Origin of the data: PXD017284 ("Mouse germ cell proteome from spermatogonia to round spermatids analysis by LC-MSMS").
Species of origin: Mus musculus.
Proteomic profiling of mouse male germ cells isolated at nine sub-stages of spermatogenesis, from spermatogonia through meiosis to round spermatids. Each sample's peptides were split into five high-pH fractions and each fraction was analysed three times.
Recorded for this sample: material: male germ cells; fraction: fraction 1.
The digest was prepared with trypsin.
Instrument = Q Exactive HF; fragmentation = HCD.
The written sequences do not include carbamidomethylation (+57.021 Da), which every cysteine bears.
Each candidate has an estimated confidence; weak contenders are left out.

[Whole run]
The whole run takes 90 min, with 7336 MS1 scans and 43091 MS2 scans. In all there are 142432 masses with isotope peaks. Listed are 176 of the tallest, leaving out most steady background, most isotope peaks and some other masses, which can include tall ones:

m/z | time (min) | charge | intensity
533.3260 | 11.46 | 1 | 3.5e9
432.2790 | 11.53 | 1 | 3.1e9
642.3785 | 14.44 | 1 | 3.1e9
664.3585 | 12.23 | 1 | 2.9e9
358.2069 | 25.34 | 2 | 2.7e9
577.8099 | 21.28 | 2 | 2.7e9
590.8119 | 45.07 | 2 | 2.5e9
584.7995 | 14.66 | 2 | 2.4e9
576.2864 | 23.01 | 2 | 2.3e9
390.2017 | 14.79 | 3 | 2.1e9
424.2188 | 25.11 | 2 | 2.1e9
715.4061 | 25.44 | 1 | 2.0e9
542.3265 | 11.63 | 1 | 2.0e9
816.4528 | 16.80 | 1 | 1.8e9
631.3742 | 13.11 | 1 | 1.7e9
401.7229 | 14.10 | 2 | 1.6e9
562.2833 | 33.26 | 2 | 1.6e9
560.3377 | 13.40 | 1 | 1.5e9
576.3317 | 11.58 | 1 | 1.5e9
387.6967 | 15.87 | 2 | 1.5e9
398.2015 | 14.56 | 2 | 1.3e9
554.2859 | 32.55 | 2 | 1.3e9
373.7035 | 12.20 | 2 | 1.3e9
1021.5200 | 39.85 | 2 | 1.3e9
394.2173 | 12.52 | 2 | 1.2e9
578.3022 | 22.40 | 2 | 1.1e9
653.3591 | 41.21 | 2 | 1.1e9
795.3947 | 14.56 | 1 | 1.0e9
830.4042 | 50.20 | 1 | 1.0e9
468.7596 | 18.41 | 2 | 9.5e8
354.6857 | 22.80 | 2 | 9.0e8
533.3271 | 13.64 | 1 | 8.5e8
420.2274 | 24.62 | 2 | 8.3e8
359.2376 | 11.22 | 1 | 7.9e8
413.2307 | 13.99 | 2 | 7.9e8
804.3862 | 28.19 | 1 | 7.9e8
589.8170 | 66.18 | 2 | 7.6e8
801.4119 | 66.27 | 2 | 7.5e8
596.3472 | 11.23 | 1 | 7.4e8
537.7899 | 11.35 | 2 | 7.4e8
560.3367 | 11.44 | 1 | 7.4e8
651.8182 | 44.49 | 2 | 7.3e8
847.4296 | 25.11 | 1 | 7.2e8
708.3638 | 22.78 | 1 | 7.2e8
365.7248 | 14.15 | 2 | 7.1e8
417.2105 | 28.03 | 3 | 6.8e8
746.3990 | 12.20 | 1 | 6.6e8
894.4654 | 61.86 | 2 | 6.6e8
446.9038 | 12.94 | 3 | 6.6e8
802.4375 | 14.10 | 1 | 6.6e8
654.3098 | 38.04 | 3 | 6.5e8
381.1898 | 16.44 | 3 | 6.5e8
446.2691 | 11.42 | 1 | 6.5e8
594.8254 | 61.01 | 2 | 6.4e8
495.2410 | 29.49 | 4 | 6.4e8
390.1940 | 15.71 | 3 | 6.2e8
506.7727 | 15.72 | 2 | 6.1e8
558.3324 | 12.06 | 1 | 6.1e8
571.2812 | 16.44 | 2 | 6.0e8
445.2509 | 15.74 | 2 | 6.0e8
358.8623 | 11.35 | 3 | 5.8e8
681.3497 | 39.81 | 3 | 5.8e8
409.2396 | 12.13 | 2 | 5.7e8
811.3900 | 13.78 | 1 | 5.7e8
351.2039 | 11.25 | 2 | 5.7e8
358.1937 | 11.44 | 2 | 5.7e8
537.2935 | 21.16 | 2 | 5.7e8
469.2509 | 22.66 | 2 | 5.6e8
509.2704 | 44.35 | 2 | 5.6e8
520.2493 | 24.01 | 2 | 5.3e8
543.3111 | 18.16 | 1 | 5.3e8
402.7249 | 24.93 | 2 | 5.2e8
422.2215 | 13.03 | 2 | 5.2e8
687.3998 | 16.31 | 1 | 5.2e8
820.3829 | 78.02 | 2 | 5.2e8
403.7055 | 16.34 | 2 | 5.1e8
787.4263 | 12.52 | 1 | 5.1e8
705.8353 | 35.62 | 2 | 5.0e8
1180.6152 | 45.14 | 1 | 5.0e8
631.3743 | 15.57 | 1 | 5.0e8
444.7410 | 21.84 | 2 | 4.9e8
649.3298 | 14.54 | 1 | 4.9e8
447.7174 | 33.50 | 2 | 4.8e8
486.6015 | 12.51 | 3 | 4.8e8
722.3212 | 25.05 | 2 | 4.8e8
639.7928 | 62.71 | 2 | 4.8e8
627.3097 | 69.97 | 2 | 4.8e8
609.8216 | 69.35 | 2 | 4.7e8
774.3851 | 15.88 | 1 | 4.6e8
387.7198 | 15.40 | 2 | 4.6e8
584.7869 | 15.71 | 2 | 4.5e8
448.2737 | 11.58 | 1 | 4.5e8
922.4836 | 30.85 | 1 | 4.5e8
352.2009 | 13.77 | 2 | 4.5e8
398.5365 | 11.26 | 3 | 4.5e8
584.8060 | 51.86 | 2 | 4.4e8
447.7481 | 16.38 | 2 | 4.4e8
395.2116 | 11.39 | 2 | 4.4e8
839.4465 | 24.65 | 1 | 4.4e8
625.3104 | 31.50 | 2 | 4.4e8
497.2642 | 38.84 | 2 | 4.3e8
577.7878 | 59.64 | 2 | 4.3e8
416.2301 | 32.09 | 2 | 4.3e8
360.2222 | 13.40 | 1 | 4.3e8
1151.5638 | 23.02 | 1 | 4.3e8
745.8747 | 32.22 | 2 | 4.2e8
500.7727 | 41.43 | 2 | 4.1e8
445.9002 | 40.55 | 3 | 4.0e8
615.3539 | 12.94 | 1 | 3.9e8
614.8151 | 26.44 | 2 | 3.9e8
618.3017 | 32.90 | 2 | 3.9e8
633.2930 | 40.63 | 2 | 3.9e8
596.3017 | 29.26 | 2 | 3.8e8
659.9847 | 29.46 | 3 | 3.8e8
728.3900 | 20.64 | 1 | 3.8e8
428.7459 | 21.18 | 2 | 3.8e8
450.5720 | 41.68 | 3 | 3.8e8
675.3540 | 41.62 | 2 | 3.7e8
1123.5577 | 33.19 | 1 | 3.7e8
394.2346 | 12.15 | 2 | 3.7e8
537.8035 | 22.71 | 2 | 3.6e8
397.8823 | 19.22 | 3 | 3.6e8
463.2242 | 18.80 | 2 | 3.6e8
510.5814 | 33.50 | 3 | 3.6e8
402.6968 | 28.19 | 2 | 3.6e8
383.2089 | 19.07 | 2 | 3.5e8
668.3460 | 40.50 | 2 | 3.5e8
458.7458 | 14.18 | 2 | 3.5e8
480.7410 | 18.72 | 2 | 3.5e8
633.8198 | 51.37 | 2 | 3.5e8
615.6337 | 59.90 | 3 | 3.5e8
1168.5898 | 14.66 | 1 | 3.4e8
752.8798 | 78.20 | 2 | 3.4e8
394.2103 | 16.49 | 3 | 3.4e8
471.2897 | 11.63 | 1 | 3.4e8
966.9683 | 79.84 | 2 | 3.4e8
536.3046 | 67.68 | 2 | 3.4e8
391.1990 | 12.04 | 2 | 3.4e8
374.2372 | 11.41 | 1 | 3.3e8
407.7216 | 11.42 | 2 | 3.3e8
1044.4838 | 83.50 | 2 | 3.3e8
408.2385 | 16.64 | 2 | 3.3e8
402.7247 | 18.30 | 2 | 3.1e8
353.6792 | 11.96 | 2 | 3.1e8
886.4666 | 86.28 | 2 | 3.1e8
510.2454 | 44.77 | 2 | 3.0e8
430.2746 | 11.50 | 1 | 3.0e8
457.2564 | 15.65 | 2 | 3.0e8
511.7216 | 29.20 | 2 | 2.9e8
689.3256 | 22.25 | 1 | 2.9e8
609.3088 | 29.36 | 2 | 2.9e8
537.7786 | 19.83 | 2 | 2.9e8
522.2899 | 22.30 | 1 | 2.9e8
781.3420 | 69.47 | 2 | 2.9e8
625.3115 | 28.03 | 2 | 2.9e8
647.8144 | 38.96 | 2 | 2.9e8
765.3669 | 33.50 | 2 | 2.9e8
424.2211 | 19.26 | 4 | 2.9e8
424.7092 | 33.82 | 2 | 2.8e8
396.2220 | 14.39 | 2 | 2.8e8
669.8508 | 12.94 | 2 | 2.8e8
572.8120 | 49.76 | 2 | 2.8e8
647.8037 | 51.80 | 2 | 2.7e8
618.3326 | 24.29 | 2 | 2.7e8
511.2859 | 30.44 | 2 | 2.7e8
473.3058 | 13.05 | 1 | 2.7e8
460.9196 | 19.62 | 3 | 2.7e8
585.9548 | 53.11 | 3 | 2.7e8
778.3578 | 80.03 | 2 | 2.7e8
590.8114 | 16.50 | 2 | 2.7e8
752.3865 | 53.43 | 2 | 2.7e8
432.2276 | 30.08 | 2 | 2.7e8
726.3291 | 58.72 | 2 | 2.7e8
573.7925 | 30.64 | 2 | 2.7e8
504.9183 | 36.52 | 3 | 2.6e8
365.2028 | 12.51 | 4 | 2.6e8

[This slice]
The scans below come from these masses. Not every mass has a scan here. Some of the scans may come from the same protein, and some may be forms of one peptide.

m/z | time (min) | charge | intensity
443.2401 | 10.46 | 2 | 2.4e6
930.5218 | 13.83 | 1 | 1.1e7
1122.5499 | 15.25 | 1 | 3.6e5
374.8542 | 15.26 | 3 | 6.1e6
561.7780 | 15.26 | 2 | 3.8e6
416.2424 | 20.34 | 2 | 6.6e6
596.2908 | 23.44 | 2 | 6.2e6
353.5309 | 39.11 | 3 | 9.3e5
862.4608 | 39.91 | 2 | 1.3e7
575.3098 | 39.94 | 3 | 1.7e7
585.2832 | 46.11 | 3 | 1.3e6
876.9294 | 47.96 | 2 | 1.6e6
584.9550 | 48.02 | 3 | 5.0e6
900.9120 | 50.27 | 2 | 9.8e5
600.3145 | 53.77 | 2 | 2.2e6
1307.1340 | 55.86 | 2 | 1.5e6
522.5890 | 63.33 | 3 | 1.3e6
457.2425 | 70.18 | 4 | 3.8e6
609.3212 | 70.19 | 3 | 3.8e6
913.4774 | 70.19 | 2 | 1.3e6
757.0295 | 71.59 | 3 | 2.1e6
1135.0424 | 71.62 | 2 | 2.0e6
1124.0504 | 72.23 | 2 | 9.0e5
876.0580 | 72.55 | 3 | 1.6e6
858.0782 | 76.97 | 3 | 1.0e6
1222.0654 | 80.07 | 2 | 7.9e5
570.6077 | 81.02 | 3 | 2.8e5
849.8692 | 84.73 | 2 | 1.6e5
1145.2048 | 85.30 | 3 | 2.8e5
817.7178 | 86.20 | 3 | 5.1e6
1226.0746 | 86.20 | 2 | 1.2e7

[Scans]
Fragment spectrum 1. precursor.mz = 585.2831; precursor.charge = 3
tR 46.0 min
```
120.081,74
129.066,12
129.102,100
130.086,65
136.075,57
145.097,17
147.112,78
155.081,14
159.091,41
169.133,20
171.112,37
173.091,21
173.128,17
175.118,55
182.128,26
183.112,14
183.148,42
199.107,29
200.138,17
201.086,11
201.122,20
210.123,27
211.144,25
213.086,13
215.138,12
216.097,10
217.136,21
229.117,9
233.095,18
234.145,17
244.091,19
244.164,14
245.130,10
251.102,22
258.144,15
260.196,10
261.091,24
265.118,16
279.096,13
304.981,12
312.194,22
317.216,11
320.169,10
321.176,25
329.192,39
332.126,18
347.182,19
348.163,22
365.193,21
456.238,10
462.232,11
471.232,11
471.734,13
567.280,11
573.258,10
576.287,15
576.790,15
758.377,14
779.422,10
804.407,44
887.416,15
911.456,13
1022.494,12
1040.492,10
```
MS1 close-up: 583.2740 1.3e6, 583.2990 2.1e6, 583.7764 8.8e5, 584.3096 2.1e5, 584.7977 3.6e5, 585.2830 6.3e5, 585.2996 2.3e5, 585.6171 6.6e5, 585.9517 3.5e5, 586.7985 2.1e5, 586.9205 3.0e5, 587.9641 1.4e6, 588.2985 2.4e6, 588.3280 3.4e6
Peak assignments: y1 = 147.112, y3 = 317.216, y8 = 911.456, y8^2+ = 456.238, y9 = 1040.492, b2 = 199.107, b3 = 312.194, y1-18 = 129.102, y1-17 = 130.086, y9-18 = 1022.494, a2 = 171.112
Match: TPLMEAAEN[Deamidated]NHLDAVK
Certainty: 0.50
Lower-ranked matches: TPLMEAAENN[Deamidated]HLDAVK - 0.30
Source protein: Histone-lysine N-methyltransferase EHMT1 (Ehmt1, Q5DW34), if the peptide is right

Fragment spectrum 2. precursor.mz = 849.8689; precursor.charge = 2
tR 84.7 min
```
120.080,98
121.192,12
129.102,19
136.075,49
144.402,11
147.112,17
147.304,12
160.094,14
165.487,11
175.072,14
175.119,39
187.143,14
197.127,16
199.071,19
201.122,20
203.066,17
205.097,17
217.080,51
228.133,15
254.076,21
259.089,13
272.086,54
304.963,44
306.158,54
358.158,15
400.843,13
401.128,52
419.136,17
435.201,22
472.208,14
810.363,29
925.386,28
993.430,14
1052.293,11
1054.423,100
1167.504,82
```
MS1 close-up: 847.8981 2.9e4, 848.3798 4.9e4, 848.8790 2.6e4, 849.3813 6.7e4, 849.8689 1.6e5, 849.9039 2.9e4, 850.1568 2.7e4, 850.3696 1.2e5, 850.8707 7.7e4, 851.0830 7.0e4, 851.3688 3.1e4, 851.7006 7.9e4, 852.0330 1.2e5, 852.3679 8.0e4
Peak assignments: y1 = 175.119, y2 = 306.158, y3 = 435.201, y6 = 810.363, y7 = 925.386, y8 = 1054.423, y9 = 1167.504, b2 = 203.066, b4 = 419.136, b3-18 = 272.086, b4-18 = 401.128, a2 = 175.072, internal SE-18 = 199.071, internal SE = 217.080, internal LED = 358.158
Match: DSSELLEDMMIEMR
Certainty: 0.99
Source protein: Tudor domain-containing protein 5 (Tdrd5, Q5VCS6)

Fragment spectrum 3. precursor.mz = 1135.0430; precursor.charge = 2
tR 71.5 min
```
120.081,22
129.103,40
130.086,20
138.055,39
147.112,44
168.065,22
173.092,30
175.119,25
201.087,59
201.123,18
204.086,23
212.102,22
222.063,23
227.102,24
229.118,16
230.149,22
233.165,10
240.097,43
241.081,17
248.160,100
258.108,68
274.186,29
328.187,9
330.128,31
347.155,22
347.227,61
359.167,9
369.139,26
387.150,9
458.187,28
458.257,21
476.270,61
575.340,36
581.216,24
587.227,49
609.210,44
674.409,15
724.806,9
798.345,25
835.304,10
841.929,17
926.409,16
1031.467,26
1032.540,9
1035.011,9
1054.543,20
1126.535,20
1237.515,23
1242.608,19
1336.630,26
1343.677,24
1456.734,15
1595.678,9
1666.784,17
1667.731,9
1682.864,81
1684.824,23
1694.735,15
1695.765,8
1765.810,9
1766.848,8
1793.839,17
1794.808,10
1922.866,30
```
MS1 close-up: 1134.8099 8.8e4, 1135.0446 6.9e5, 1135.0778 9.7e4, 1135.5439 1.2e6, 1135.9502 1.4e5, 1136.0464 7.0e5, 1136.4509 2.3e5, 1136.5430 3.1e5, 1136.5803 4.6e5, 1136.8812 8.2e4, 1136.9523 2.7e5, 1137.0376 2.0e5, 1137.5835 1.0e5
Peak assignments: y1 = 147.112, y2 = 248.160, y3 = 347.227, y4 = 476.270, y5 = 575.340, y6 = 674.409, y15 = 1682.864, y15^2+ = 841.929, y18^2+ = 1035.011, b2 = 201.087, b3 = 330.128, b4 = 458.187, b5 = 587.227, b7 = 835.304, b11 = 1237.515, b14 = 1595.678, b15 = 1694.735, b16 = 1793.839, b17 = 1922.866, y1-18 = 129.103, y1-17 = 130.086, y2-18 = 230.149, y4-18 = 458.257, a2 = 173.092, a16 = 1765.810, prec-17^2+ = 1126.535, internal VT = 201.123, internal PN = 212.102, internal EP = 227.102, internal VE = 229.118, internal EQ-18 = 240.097, internal EQ = 258.108, internal VVE = 328.187, internal EEQ-18 = 369.139, internal EEQ = 387.150, immonium F = 120.081
Match: AEEQEPELTSTPNFVVEVTK + a sodium ion in place of a proton (+21.982 Da) (site open)
Certainty: 0.90
Source protein: a variant or close relative of Complement component 1 Q subcomponent-binding protein, mitochondrial (C1qbp, O35658)

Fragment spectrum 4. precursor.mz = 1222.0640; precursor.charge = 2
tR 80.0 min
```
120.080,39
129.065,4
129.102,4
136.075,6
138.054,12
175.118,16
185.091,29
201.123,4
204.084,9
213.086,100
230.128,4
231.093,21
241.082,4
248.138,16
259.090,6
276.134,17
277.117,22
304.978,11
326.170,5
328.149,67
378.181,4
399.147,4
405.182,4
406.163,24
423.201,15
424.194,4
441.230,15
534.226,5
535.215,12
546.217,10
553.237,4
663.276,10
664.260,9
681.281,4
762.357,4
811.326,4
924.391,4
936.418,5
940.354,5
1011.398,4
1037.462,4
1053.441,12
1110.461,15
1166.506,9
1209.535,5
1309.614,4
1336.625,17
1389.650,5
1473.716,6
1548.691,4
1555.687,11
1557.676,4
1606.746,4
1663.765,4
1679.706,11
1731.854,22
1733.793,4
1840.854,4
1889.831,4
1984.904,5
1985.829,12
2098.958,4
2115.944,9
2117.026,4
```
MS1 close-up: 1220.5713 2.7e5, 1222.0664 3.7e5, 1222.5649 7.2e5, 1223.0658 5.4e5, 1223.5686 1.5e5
Peak assignments: y2 = 231.093, y3 = 328.149, y4 = 441.230, y14 = 1606.746, y15 = 1663.765, b2 = 276.134, b3 = 423.201, b5 = 681.281, b16 = 1889.831, b18 = 2115.944, y2-18 = 213.086, b3-18 = 405.182, b4-18 = 534.226, b4-17 = 535.215, b5-18 = 663.276, b5-17 = 664.260, b16-18^2+ = 936.418, b17-18 = 1984.904, b17-17 = 1985.829, b18-17 = 2098.958, a2 = 248.138, internal EE-18 = 241.082, internal EE = 259.090, internal FE = 277.117, internal LPD = 326.170, immonium F = 120.080
Match: QFFEEVGIETDEDHNVLLPDP
Certainty: 0.90
Source protein: Homologous-pairing protein 2 homolog (Psmc3ip, O35047)

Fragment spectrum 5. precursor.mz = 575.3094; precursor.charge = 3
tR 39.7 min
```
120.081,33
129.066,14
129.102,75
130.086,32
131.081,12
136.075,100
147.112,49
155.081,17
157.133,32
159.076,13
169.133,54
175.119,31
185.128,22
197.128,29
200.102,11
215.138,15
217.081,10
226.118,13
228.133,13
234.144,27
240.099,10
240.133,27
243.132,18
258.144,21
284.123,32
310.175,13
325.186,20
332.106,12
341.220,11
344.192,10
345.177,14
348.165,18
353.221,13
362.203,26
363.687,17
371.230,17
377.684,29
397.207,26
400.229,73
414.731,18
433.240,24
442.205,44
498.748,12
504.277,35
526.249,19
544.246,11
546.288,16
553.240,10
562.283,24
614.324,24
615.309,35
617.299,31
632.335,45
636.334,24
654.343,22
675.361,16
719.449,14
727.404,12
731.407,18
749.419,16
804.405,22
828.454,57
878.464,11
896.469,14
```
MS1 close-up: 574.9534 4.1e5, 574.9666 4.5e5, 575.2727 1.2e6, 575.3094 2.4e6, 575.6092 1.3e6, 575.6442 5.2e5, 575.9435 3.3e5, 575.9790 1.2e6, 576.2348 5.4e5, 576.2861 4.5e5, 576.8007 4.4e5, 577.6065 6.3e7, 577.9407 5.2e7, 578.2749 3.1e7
Peak assignments: y1 = 147.112, y2 = 234.144, y3 = 362.203, y4 = 433.240, y5 = 504.277, y6 = 632.335, y7 = 731.407, y8 = 828.454, y8^2+ = 414.731, b2 = 258.144, b3 = 371.230, b6 = 654.343, b8 = 896.469, y1-18 = 129.102, y1-17 = 130.086, y3-18 = 344.192, y3-17 = 345.177, y6-18 = 614.324, y6-17 = 615.309, b2-18 = 240.133, b3-18 = 353.221, b6-18 = 636.334, b7-18 = 749.419, b8-18 = 878.464, internal PGE = 284.123, internal PVQ = 325.186, internal LPGE = 397.207, internal PGELE = 526.249
Match: EKLPGELEPVQAAQSK
Certainty: 0.99
Source protein: Eukaryotic translation initiation factor 3 subunit G (Eif3g, Q9Z1D1)

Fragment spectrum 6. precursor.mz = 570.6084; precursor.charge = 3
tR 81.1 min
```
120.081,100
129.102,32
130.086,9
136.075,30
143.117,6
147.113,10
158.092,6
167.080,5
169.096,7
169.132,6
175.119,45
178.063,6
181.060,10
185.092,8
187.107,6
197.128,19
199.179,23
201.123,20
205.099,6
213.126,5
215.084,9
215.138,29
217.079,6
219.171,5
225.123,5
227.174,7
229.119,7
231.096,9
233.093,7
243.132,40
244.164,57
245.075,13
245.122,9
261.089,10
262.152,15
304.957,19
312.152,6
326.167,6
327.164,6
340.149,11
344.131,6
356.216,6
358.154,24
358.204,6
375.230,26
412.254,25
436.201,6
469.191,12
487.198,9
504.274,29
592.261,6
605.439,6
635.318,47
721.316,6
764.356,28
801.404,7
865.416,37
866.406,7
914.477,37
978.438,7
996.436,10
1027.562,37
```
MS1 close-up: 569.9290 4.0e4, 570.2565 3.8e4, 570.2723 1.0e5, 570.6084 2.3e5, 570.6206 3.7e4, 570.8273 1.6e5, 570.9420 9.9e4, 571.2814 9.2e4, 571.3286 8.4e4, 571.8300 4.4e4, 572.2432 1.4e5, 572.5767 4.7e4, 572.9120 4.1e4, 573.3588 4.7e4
Peak assignments: y1 = 175.119, y2 = 262.152, y3 = 375.230, y4 = 504.274, y5 = 635.318, y6 = 764.356, y7 = 865.416, y8 = 996.436, b2 = 245.075, b3 = 358.154, b4 = 487.198, y1-17 = 158.092, y2-17 = 245.122, y3-17 = 358.204, y8-18 = 978.438, b3-18 = 340.149, b4-18 = 469.191, a2 = 217.079, internal LEL = 356.216
Match: EDLELIMTEMEISR at M+1
Certainty: 0.99
Source protein: Huntingtin-interacting protein K (Hypk, Q9CR41)

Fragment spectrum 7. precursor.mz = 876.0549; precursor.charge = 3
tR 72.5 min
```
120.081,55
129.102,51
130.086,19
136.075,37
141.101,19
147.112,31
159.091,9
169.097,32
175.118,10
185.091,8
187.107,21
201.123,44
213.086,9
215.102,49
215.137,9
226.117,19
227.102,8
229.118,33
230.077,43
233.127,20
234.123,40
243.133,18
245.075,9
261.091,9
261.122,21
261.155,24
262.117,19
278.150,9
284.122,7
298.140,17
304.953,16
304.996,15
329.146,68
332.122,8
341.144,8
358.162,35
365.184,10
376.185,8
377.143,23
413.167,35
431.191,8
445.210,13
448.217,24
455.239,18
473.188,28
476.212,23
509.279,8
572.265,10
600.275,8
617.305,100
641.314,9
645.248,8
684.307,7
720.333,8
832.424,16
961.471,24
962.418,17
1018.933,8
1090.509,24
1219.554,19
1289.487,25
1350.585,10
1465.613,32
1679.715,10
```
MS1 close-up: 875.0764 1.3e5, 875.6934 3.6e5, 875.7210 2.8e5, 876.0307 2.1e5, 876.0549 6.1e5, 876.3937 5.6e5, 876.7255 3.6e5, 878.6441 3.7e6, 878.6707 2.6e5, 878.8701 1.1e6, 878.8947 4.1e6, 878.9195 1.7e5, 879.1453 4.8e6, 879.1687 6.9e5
Peak assignments: y1 = 147.112, y2 = 261.155, y5 = 617.305, y7 = 832.424, y8 = 961.471, y9 = 1090.509, y10 = 1219.554, y11 = 1350.585, y12 = 1465.613, y14 = 1679.715, y17^2+ = 1018.933, b2 = 215.102, b3 = 329.146, b4 = 476.212, y1-18 = 129.102, y1-17 = 130.086, y5-17 = 600.275, b5-17 = 572.265, a2 = 187.107, a4 = 448.217, internal FLD = 376.185, internal DNF = 377.143, internal DLED = 473.188, immonium F = 120.081
Match: VDNFLDLEDVDMEEESKPQMNK at M+1
Certainty: 0.99
Source protein: Intraflagellar transport-associated protein (Iftap, Q9CQI4)

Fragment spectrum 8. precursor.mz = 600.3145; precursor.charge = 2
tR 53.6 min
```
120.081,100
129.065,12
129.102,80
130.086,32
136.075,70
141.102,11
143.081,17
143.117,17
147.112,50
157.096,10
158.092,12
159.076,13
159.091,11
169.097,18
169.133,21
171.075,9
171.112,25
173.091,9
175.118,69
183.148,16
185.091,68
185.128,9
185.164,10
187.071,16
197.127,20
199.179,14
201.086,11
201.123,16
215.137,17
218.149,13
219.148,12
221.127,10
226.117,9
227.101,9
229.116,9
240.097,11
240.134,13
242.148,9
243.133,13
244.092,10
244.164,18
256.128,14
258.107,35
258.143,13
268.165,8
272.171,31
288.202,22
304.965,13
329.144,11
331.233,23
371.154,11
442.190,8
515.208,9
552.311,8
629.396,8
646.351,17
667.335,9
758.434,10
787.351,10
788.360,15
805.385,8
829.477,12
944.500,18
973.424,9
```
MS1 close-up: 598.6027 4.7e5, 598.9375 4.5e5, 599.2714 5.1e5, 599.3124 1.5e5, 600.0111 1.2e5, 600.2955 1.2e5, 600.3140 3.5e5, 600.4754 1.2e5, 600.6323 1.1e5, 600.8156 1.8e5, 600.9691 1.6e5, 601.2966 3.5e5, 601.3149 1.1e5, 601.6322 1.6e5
Peak assignments: y1 = 147.112, y2 = 218.149, y3 = 331.233, y6 = 629.396, y7 = 758.434, y8 = 829.477, y9 = 944.500, b2 = 185.091, b3 = 256.128, b4 = 371.154, b5 = 442.190, y1-18 = 129.102, y1-17 = 130.086, y2-17 = 201.123, a2 = 157.096, internal AAD = 258.107, internal AEQ = 329.144
Match: [Acetyl]-AAADAEQAVLAK
Certainty: 0.99
Source protein: Histone-lysine N-methyltransferase EHMT1 (Ehmt1, Q5DW34)

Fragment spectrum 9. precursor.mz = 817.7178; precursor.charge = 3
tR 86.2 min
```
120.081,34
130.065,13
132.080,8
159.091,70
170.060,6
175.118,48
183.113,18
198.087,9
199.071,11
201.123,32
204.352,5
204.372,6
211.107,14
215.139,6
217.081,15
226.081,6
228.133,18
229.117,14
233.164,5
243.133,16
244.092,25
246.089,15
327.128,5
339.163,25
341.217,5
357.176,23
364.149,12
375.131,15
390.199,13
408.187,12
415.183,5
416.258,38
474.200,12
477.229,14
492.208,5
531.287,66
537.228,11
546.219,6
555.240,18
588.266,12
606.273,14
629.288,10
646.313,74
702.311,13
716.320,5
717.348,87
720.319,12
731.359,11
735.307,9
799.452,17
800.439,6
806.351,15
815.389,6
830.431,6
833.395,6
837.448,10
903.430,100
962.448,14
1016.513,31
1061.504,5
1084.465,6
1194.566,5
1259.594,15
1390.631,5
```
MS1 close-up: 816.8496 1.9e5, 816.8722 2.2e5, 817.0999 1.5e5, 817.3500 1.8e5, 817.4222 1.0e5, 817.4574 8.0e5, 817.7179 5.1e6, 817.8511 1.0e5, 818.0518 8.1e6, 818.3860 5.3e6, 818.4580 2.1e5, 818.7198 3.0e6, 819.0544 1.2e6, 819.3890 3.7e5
Peak assignments: y1 = 175.118, y3 = 416.258, y4 = 531.287, y5 = 646.313, y6 = 717.348, y7 = 903.430, y8 = 1016.513, y10 = 1259.594, y11 = 1390.631, b2 = 229.117, b3 = 357.176, b6 = 720.319, b7 = 833.395, b8 = 962.448, b9 = 1061.504, y5-17 = 629.288, b2-18 = 211.107, b3-18 = 339.163, b5-18 = 555.240, b6-18 = 702.311, b7-18 = 815.389, a2 = 201.123, internal SE-18 = 199.071, internal IE-28 = 215.139, internal SE = 217.081, internal NE-18 = 226.081, internal VQ = 228.133, internal IE = 243.133, internal NE = 244.092, internal MN = 246.089, internal SEF = 364.149, internal MNE = 375.131, internal EFI = 390.199, internal EVMN = 474.200, internal SEFI = 477.229, internal QSEF = 492.208, immonium F = 120.081, immonium W = 159.091
Match: EVQSEFIEVMNEIWAN[Deamidated]DQIR
Certainty: 0.99
Source protein: Trifunctional enzyme subunit alpha, mitochondrial (Hadha, Q8BMS1)

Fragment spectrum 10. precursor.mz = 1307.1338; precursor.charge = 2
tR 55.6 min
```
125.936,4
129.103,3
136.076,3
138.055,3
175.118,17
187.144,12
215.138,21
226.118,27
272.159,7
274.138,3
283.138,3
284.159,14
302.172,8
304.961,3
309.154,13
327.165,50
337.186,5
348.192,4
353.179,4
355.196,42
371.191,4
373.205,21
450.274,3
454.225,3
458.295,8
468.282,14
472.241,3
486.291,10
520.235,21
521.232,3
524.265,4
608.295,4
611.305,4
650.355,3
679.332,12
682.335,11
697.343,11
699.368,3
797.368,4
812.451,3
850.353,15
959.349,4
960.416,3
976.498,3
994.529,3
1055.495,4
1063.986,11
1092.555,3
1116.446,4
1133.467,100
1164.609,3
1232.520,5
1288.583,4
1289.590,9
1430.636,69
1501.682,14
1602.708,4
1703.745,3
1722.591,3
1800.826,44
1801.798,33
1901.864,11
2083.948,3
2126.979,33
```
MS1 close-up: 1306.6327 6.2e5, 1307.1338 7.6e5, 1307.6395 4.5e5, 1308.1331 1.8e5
Peak assignments: y1 = 175.118, y4 = 520.235, y8 = 850.353, y11 = 1133.467, y12 = 1232.520, y14 = 1430.636, y15 = 1501.682, y16 = 1602.708, y17 = 1703.745, y18 = 1800.826, y19 = 1901.864, y21 = 2126.979, y21^2+ = 1063.986, b2 = 215.138, b3 = 302.172, b4 = 373.205, b5 = 486.291, b8 = 812.451, y11-17 = 1116.446, b3-18 = 284.159, b4-18 = 355.196, b5-18 = 468.282, b12-18 = 1164.609, a2 = 187.144, a5 = 458.295, internal PQ = 226.118, internal LSA = 272.159, internal TTA = 274.138, internal PQT-18 = 309.154, internal PQT = 327.165, internal PTTA = 371.191
Match: TLSALPQTPTTAPTVPGEGSADTEDR at M+1
Certainty: 0.99
Source protein: Histone-lysine N-methyltransferase EHMT1 (Ehmt1, Q5DW34)

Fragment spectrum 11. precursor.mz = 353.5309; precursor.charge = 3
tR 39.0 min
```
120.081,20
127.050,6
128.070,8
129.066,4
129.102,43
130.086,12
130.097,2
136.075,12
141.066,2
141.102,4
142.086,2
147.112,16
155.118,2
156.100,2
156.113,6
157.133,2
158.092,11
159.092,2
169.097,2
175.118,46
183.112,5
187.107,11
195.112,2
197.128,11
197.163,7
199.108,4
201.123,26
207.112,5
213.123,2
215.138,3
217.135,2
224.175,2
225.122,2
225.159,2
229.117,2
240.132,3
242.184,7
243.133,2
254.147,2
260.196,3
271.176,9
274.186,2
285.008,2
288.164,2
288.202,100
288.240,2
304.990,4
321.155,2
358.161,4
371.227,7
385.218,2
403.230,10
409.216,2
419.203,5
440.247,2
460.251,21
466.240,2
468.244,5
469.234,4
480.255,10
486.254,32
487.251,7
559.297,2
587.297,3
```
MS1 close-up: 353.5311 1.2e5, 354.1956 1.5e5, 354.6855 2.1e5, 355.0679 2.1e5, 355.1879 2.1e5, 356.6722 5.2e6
Peak assignments: y1 = 175.118, y2 = 288.202, y3 = 403.230, y4 = 460.251, b2 = 242.184, b3 = 371.227, b4 = 486.254, y1-17 = 158.092, y2-17 = 271.176, y3-18 = 385.218, b2-18 = 224.175, b2-17 = 225.159, b4-18 = 468.244, b4-17 = 469.234, internal DL-28 = 201.123, internal LE-28 = 215.138, internal LE-18 = 225.122, internal DL = 229.117, internal LE = 243.133, internal LED = 358.161
Match: KLEDLGDLR
Certainty: 0.99
Source protein: Protein Hook homolog 3 (Hook3, Q8BUK6)

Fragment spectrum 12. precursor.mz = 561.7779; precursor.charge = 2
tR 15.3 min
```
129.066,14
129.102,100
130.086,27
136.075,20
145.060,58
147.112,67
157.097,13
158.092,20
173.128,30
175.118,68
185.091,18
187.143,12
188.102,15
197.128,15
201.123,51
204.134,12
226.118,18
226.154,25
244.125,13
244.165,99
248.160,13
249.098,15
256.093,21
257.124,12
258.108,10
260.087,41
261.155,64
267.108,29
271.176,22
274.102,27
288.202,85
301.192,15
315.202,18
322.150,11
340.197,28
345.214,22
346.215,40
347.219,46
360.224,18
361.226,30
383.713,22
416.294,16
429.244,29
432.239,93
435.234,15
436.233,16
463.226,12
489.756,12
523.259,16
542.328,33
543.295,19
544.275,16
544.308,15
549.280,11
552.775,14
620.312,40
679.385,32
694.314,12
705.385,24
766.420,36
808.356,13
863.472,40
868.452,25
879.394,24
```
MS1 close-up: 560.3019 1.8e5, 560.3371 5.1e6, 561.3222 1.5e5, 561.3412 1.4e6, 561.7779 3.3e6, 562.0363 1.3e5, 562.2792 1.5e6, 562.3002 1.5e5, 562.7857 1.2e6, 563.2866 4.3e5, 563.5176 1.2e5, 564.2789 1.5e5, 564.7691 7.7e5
Peak assignments: y1 = 147.112, y2 = 244.165, y3 = 315.202, y4 = 429.244, y5 = 542.328, y6 = 679.385, y6^2+ = 340.197, y7 = 766.420, y7^2+ = 383.713, y8 = 863.472, y8^2+ = 432.239, y9^2+ = 489.756, b2 = 145.060, b3 = 260.087, b7 = 694.314, b8 = 808.356, b9 = 879.394, y1-18 = 129.102, y1-17 = 130.086, y2-18 = 226.154, prec-18^2+ = 552.775, internal PSH = 322.150, internal PSHL = 435.234, internal HLNA = 436.233, internal PSHLN = 549.280, internal PSHLNA = 620.312
Match: SGDPSHLNAPK
Certainty: 0.99
Source protein: Histone-lysine N-methyltransferase EHMT1 (Ehmt1, Q5DW34)

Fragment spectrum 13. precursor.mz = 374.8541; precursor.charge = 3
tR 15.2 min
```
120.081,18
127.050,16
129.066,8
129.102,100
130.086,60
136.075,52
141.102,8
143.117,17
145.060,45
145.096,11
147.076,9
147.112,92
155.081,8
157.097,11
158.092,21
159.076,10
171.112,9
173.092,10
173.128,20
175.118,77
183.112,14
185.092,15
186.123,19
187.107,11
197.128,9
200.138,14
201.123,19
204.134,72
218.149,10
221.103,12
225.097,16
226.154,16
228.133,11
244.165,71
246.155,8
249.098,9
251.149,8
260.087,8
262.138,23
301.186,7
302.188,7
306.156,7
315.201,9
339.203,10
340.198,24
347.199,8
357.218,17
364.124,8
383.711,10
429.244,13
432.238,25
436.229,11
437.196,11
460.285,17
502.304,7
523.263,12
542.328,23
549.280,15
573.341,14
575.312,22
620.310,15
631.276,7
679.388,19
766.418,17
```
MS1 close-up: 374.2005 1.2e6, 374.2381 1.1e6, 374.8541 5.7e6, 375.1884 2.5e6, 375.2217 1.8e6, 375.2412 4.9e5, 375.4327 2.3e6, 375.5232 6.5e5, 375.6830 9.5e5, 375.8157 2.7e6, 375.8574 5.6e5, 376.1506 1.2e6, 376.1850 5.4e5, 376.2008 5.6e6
Same neutral mass as scan 12, in a different charge state and at about the same time. Recurring here: that scan's y3, y4, y5, y6, y6^2+, y7, y7^2+ and y8^2+.
Peak assignments: y1 = 147.112, y2 = 244.165, y3 = 315.201, y4 = 429.244, y5 = 542.328, y6 = 679.388, y6^2+ = 340.198, y7 = 766.418, y7^2+ = 383.711, y8^2+ = 432.238, b2 = 145.060, b3 = 260.087, y1-18 = 129.102, y1-17 = 130.086, y2-18 = 226.154, b2-18 = 127.050, internal HLNA = 436.229, internal PSHLN = 549.280, internal PSHLNA = 620.310
Match: SGDPSHLNAPK
Certainty: 0.99
Source protein: Histone-lysine N-methyltransferase EHMT1 (Ehmt1, Q5DW34)

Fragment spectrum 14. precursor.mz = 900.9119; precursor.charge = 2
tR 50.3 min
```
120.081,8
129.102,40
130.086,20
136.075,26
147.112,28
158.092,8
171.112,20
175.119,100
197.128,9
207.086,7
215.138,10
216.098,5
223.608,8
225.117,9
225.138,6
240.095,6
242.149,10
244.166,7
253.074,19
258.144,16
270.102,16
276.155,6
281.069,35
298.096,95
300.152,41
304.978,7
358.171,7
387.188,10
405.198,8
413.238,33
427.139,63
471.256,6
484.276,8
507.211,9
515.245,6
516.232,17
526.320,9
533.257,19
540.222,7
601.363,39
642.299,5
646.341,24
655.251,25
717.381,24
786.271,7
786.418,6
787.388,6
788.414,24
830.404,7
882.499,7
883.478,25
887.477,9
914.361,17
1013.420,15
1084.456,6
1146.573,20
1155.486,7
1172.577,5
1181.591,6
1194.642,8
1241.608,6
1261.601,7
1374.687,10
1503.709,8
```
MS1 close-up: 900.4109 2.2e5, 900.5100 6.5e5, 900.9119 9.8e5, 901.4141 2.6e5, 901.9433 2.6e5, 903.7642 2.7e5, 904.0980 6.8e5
Peak assignments: y1 = 147.112, y2 = 276.155, y3 = 405.198, y4 = 533.257, y5 = 646.341, y6 = 717.381, y7 = 788.414, y8 = 887.477, y10 = 1146.573, y11 = 1261.601, y12 = 1374.687, y13 = 1503.709, b2 = 298.096, b3 = 427.139, b4 = 540.222, b5 = 655.251, b7 = 914.361, b8 = 1013.420, b8^2+ = 507.211, b9 = 1084.456, b10 = 1155.486, y1-18 = 129.102, y1-17 = 130.086, y2-18 = 258.144, y3-18 = 387.188, y4-18 = 515.245, y4-17 = 516.232, a2 = 270.102, internal VA = 171.112, internal LQ = 242.149
Match: CHELDMQVAALQEEK
Certainty: 0.99
Source protein: Protein Hook homolog 3 (Hook3, Q8BUK6)

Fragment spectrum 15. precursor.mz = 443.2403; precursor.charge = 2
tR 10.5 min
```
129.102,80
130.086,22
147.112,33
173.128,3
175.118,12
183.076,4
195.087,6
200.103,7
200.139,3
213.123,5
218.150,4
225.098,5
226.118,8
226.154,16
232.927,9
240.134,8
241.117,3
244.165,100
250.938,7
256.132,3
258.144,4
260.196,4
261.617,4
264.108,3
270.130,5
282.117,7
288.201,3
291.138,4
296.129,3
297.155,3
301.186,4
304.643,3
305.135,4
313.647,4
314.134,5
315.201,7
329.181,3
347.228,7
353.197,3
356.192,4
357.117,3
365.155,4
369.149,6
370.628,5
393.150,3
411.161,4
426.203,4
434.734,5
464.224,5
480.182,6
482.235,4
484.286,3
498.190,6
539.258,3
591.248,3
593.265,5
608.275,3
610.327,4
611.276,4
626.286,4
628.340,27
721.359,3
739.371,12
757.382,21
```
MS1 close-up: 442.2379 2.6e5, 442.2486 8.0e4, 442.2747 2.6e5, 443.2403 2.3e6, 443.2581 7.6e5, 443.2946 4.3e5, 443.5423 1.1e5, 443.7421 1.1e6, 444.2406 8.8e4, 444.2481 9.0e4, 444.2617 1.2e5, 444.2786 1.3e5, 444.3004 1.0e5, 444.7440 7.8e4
Peak assignments: y1 = 147.112, y2 = 260.196, y3 = 347.228, y4 = 484.286, y6 = 628.340, y7 = 757.382, b2 = 258.144, b5 = 539.258, b5^2+ = 270.130, b6 = 626.286, b6^2+ = 313.647, b7 = 739.371, y1-18 = 129.102, y1-17 = 130.086, y6-18 = 610.327, b2-18 = 240.134, b2-17 = 241.117, b5-17^2+ = 261.617, b6-18 = 608.275, b6-18^2+ = 304.643, b6-17^2+ = 305.135, b7-18 = 721.359, internal SGH-18 = 264.108, internal SGH = 282.117, internal SGHS = 369.149, internal ESGH = 411.161
Match: KESGHSLK
Certainty: 0.99
Source protein: Sorting and assembly machinery component 50 homolog (Samm50, Q8BGH2)

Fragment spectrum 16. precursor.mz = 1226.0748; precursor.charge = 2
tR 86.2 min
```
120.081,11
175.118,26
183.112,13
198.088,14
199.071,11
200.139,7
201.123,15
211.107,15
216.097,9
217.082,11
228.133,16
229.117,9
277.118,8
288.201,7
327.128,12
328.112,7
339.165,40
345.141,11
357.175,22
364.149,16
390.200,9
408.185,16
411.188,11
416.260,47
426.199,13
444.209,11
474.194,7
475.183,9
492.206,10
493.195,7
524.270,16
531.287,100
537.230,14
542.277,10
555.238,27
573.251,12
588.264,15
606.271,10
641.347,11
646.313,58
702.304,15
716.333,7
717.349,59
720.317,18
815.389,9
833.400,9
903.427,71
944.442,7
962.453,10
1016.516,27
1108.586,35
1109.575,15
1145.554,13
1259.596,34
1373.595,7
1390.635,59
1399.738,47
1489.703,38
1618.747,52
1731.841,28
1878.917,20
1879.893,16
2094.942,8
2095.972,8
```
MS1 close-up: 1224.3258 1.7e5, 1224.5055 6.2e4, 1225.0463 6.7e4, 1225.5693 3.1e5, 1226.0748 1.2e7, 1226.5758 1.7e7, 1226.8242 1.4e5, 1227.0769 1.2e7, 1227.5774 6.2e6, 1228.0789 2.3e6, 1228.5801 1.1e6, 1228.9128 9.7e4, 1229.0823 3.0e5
The same neutral mass as scan 9, in a different charge state and at about the same time. Recurring here: that scan's y3, y4, y5, y6, y7, y8, y10 and y11.
Peak assignments: y1 = 175.118, y2 = 288.201, y3 = 416.260, y4 = 531.287, y5 = 646.313, y6 = 717.349, y7 = 903.427, y8 = 1016.516, y9 = 1145.554, y10 = 1259.596, y11 = 1390.635, y12 = 1489.703, y13 = 1618.747, y14 = 1731.841, b2 = 229.117, b3 = 357.175, b4 = 444.209, b5 = 573.251, b6 = 720.317, b7 = 833.400, b2-18 = 211.107, b3-18 = 339.165, b4-18 = 426.199, b5-18 = 555.238, b6-18 = 702.304, b7-18 = 815.389, a2 = 201.123, internal QS-18 = 198.088, internal SE-18 = 199.071, internal VQ-28 = 200.139, internal QS = 216.097, internal SE = 217.082, internal VQ = 228.133, internal EF = 277.118, internal QSE-18 = 327.128, internal QSE = 345.141, internal SEF = 364.149, internal EFI = 390.200, internal QSEF = 492.206, immonium F = 120.081
Match: EVQSEFIEVMNEIWAN[Deamidated]DQIR
Certainty: 0.99
Source protein: Trifunctional enzyme subunit alpha, mitochondrial (Hadha, Q8BMS1)

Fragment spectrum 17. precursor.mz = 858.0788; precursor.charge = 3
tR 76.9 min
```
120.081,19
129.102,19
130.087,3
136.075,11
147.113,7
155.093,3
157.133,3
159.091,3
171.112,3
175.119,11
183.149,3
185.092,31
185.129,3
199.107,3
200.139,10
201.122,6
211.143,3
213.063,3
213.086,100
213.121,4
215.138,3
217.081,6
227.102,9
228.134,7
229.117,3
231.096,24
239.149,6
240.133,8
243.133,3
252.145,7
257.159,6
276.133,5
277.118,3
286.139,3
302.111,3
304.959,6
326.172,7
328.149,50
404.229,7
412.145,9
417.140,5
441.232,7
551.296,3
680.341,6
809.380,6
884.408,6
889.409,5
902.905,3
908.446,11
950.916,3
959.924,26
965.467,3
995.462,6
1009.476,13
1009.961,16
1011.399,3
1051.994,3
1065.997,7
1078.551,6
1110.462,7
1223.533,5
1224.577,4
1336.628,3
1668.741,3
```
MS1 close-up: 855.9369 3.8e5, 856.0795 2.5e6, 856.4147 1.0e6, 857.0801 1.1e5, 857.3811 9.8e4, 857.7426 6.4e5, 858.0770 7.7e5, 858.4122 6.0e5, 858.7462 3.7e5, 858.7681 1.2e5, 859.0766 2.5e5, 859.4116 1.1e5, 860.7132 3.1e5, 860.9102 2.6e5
Peak assignments: y2 = 231.096, y3 = 328.149, y4 = 441.232, b2 = 257.159, b3 = 404.229, b4 = 551.296, b5 = 680.341, b6 = 809.380, b7 = 908.446, b8 = 965.467, b9 = 1078.551, b15^2+ = 902.905, b16^2+ = 959.924, b18^2+ = 1065.997, y2-18 = 213.086, b2-18 = 239.149, b2-17 = 240.133, b16-18^2+ = 950.916, internal GI = 171.112, internal LP-28 = 183.149, internal EV-28 = 201.122, internal LP = 211.143, internal IE-28 = 215.138, internal TD = 217.081, internal EV = 229.117, internal IE = 243.133, internal QF = 276.133, internal FE = 277.118, internal EVG = 286.139, internal LPD = 326.172
Match: KQFFEEVGIETDEDHNVLLPDP at M+1
Certainty: 0.99
Source protein: Homologous-pairing protein 2 homolog (Psmc3ip, O35047)

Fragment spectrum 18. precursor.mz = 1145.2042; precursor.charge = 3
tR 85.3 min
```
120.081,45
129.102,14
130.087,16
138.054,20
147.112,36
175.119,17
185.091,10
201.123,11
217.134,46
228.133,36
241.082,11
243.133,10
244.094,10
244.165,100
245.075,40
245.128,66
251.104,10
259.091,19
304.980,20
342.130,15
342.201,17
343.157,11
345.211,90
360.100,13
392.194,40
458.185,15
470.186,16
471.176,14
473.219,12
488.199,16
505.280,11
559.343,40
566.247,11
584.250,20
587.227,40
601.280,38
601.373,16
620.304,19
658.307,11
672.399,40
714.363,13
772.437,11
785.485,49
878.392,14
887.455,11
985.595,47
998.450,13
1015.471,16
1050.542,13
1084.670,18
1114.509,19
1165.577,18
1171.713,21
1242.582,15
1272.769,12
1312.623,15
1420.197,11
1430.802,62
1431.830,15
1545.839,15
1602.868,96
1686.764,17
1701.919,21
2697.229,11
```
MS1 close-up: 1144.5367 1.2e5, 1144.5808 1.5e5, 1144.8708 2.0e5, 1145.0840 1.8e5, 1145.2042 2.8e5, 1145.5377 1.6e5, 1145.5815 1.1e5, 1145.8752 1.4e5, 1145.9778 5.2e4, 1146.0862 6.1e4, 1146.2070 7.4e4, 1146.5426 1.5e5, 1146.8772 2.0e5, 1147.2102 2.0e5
Peak assignments: y1 = 147.112, y2 = 244.165, y3 = 345.211, y5 = 559.343, y9 = 1050.542, y10 = 1165.577, y11 = 1312.623, b4 = 488.199, b5 = 601.280, b6 = 714.363, b10 = 1114.509, b11 = 1242.582, y1-18 = 129.102, y1-17 = 130.087, b3-17 = 342.130, b4-18 = 470.186, b4-17 = 471.176, b5-17 = 584.250, internal PFF = 392.194, internal TEEI = 473.219, internal PFFL = 505.280, internal PFFLD = 620.304, immonium F = 120.081
Match: QTEEILGDEVQPFFLDEEFDYDNVTLTPK at M+2
Certainty: 0.90
Source protein: Intraflagellar transport-associated protein (Iftap, Q9CQI4)

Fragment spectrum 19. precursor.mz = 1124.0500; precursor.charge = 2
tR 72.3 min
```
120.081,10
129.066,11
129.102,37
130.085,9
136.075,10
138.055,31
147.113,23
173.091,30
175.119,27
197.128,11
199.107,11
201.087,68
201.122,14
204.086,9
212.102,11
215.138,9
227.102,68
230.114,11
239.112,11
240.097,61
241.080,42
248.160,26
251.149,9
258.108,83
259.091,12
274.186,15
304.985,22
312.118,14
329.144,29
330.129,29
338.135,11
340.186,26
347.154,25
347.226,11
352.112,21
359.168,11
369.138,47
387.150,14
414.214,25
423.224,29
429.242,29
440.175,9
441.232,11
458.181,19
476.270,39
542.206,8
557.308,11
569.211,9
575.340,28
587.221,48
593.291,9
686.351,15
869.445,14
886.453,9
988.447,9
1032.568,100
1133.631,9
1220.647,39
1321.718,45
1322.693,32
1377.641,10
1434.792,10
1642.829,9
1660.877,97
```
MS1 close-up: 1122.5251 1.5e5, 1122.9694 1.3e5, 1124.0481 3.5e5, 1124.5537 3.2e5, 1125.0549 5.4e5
Relative to scan 3, this peptide measures about 21.99 Da lighter. Shared peaks include scan 3's b3, b4, b5, y1, y2, y3, y4 and y5. Moved by the same mass: that scan's y15 to 1660.877.
Peak assignments: y1 = 147.113, y2 = 248.160, y3 = 347.226, y4 = 476.270, y5 = 575.340, y9 = 1032.568, y10 = 1133.631, y11 = 1220.647, y12 = 1321.718, y13 = 1434.792, y15 = 1660.877, b2 = 201.087, b3 = 330.129, b4 = 458.181, b5 = 587.221, y1-18 = 129.102, y1-17 = 130.085, y16-18^2+ = 886.453, b3-18 = 312.118, b4-18 = 440.175, b5-18 = 569.211, a2 = 173.091, internal LT-18 = 197.128, internal TP = 199.107, internal VT = 201.122, internal PN = 212.102, internal LT = 215.138, internal EP = 227.102, internal EQ-28 = 230.114, internal EQ-18 = 240.097, internal EE-18 = 241.080, internal EQ = 258.108, internal EE = 259.091, internal PEL = 340.186, internal PNF = 359.168, internal EEQ-18 = 369.138, internal EEQ = 387.150, internal PELT = 441.232, internal PNFVV = 557.308, internal PNFVVE = 686.351, immonium F = 120.081
Match: AEEQEPELTSTPNFVVEVTK
Certainty: 0.99
Source protein: a variant or close relative of Complement component 1 Q subcomponent-binding protein, mitochondrial (C1qbp, O35658)

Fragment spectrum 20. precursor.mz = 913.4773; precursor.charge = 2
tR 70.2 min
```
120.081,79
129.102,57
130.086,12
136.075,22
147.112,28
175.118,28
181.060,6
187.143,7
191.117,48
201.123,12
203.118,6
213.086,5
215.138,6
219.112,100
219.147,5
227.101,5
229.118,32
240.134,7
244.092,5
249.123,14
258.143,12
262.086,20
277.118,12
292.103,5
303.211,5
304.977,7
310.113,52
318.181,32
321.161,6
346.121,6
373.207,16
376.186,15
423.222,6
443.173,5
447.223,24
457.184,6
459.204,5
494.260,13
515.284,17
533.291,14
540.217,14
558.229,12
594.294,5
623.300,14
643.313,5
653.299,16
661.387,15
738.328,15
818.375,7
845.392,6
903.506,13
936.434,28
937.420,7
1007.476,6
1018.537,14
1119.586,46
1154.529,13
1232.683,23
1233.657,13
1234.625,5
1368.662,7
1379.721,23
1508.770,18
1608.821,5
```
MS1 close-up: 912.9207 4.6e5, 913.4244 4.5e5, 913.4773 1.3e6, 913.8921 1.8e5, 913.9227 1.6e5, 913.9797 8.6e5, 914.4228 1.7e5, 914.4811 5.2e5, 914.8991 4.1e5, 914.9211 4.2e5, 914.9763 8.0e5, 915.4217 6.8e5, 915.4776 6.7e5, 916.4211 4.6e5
Peak assignments: y1 = 147.112, y4 = 533.291, y5 = 661.387, y7 = 903.506, y8 = 1018.537, y9 = 1119.586, y10 = 1232.683, y11 = 1379.721, y12 = 1508.770, b2 = 219.112, b3 = 318.181, b4 = 447.223, b5 = 594.294, y1-18 = 129.102, y1-17 = 130.086, y4-18 = 515.284, a2 = 191.117, internal LT-28 = 187.143, internal VE-28 = 201.123, internal LT = 215.138, internal VE = 229.118, internal KE-18 = 240.134, internal EF-28 = 249.123, internal KE = 258.143, internal EF = 277.118, internal TDE = 346.121, internal FVE = 376.186, internal LTDE = 459.204, immonium F = 120.081
Match: AFVEFLTDEIKEEKK
Certainty: 0.99
Source protein: Complement component 1 Q subcomponent-binding protein, mitochondrial (C1qbp, O35658)

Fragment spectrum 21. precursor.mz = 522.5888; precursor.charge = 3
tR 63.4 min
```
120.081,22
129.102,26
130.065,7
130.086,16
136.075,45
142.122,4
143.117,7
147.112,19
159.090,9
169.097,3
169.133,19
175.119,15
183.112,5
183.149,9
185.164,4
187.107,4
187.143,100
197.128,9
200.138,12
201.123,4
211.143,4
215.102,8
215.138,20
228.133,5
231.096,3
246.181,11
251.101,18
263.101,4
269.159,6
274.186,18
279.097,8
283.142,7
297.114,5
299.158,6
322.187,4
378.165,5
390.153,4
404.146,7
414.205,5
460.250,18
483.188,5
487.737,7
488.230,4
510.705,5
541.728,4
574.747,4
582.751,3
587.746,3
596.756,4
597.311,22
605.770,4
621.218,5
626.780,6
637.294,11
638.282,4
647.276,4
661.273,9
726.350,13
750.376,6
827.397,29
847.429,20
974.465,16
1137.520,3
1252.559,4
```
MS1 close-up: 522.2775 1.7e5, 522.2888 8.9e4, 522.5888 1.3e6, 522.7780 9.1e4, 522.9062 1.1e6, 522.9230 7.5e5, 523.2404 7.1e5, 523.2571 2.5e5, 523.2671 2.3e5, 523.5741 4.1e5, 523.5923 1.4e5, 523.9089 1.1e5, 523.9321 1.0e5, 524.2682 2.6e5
Peak assignments: y1 = 175.119, y2 = 274.186, y4 = 460.250, y5 = 597.311, y5^2+ = 299.158, y6 = 726.350, y7 = 827.397, y7^2+ = 414.205, y8 = 974.465, y8^2+ = 487.737, y9 = 1137.520, y10 = 1252.559, y10^2+ = 626.780, b2 = 215.138, b2-18 = 197.128, a2 = 187.143, internal VD-28 = 187.107, internal VD = 215.102, internal TE = 231.096, internal DY-28 = 251.101, internal DY = 279.097, internal VDY = 378.165, immonium F = 120.081, immonium Y = 136.075
Match: TLVDYFTEHGEVR
Certainty: 0.99
Source protein: DNA-binding protein SMUBP-2 (Ighmbp2, P40694)

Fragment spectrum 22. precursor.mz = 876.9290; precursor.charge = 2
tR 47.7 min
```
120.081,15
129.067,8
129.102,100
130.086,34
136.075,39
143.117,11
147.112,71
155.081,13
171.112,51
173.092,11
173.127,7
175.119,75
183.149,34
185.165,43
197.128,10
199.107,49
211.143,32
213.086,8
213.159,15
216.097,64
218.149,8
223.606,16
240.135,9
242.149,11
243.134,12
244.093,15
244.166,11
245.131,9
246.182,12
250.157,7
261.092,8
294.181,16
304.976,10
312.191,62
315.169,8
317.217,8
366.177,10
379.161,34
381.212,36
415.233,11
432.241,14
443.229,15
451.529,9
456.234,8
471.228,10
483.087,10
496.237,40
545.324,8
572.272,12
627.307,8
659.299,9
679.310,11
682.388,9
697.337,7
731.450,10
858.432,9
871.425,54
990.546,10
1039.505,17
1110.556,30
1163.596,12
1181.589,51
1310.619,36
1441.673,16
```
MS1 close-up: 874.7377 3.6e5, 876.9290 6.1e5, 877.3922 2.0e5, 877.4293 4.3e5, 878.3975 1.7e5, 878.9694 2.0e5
Peak assignments: y1 = 147.112, y2 = 246.182, y3 = 317.217, y4 = 432.241, y5 = 545.324, y6 = 682.388, y9 = 1039.505, y10 = 1110.556, y11 = 1181.589, y12 = 1310.619, y13 = 1441.673, b2 = 199.107, b3 = 312.191, b4 = 443.229, b5 = 572.272, y1-18 = 129.102, y1-17 = 130.086, y11-18 = 1163.596, b3-18 = 294.181, a2 = 171.112, a4 = 415.233, internal HLD = 366.177, internal PLME = 471.228
Match: TPLMEAAENNHLDAVK
Certainty: 0.99
Source protein: Histone-lysine N-methyltransferase EHMT1 (Ehmt1, Q5DW34)

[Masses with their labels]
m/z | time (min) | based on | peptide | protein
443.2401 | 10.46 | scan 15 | KESGHSLK | Samm50
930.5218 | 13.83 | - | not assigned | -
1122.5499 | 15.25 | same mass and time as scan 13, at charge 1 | SGDPSHLNAPK | Ehmt1
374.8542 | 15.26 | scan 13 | SGDPSHLNAPK | Ehmt1
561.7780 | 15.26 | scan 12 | SGDPSHLNAPK | Ehmt1
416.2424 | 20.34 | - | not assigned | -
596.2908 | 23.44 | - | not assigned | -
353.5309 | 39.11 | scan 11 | KLEDLGDLR | Hook3
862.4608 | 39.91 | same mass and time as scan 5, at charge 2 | EKLPGELEPVQAAQSK | Eif3g
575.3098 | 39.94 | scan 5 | EKLPGELEPVQAAQSK | Eif3g
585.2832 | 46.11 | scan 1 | TPLMEAAEN[Deamidated]NHLDAVK (uncertain) | Ehmt1, if the peptide is right
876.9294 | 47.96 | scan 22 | TPLMEAAENNHLDAVK | Ehmt1
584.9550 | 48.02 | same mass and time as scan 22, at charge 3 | TPLMEAAENNHLDAVK | Ehmt1
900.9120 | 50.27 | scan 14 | CHELDMQVAALQEEK | Hook3
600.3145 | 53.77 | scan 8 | [Acetyl]-AAADAEQAVLAK | Ehmt1
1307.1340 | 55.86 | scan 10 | TLSALPQTPTTAPTVPGEGSADTEDR at M+1 | Ehmt1
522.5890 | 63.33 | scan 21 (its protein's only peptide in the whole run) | TLVDYFTEHGEVR | Ighmbp2 (rests on one peptide)
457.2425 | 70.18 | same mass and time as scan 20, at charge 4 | AFVEFLTDEIKEEKK | C1qbp
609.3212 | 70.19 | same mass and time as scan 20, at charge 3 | AFVEFLTDEIKEEKK | C1qbp
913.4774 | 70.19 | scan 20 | AFVEFLTDEIKEEKK | C1qbp
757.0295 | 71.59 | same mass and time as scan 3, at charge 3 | AEEQEPELTSTPNFVVEVTK, carrying a sodium ion in place of a proton (+21.982 Da) at an undetermined site | a variant or close relative of C1qbp
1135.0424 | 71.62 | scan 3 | AEEQEPELTSTPNFVVEVTK + a sodium ion in place of a proton (+21.982 Da) (site open) | a variant or close relative of C1qbp
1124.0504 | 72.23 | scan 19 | AEEQEPELTSTPNFVVEVTK | a variant or close relative of C1qbp
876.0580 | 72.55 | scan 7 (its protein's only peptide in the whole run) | VDNFLDLEDVDMEEESKPQMNK at M+1 | Iftap (rests on one peptide)
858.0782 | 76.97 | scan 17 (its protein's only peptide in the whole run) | KQFFEEVGIETDEDHNVLLPDP at M+1 | Psmc3ip (rests on one peptide)
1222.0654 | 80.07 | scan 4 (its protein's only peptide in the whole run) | QFFEEVGIETDEDHNVLLPDP | Psmc3ip (rests on one peptide)
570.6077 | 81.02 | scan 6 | EDLELIMTEMEISR at M+1 | Hypk
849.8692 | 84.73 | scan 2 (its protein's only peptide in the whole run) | DSSELLEDMMIEMR | Tdrd5 (rests on one peptide)
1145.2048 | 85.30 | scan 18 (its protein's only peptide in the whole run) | QTEEILGDEVQPFFLDEEFDYDNVTLTPK at M+2 | Iftap (rests on one peptide)
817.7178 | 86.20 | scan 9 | EVQSEFIEVMNEIWAN[Deamidated]DQIR | Hadha
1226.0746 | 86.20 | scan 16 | EVQSEFIEVMNEIWAN[Deamidated]DQIR | Hadha

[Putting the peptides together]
- Scans 3, 19 and 20: 2 peptides of Complement component 1 Q subcomponent-binding protein, mitochondrial (C1qbp, O35658) or of its close relatives.
- Scans 4 and 17: 2 peptides of Homologous-pairing protein 2 homolog (Psmc3ip, O35047). These scans cover residues 196-217 of its 217 residues.
- Scans 7 and 18: 2 peptides of Intraflagellar transport-associated protein (Iftap, Q9CQI4). These scans cover residues 122-143 and 187-215 of its 244 residues.
- Scans 8, 10, 12, 13 and 22: 4 peptides of Histone-lysine N-methyltransferase EHMT1 (Ehmt1, Q5DW34). These scans cover residues 2-13, 62-72, 165-190 and 806-821 of its 1296 residues. Scan 1 may belong here too.
- Scans 11 and 14: 2 peptides of Protein Hook homolog 3 (Hook3, Q8BUK6). These scans cover residues 199-213 and 326-334 of its 718 residues.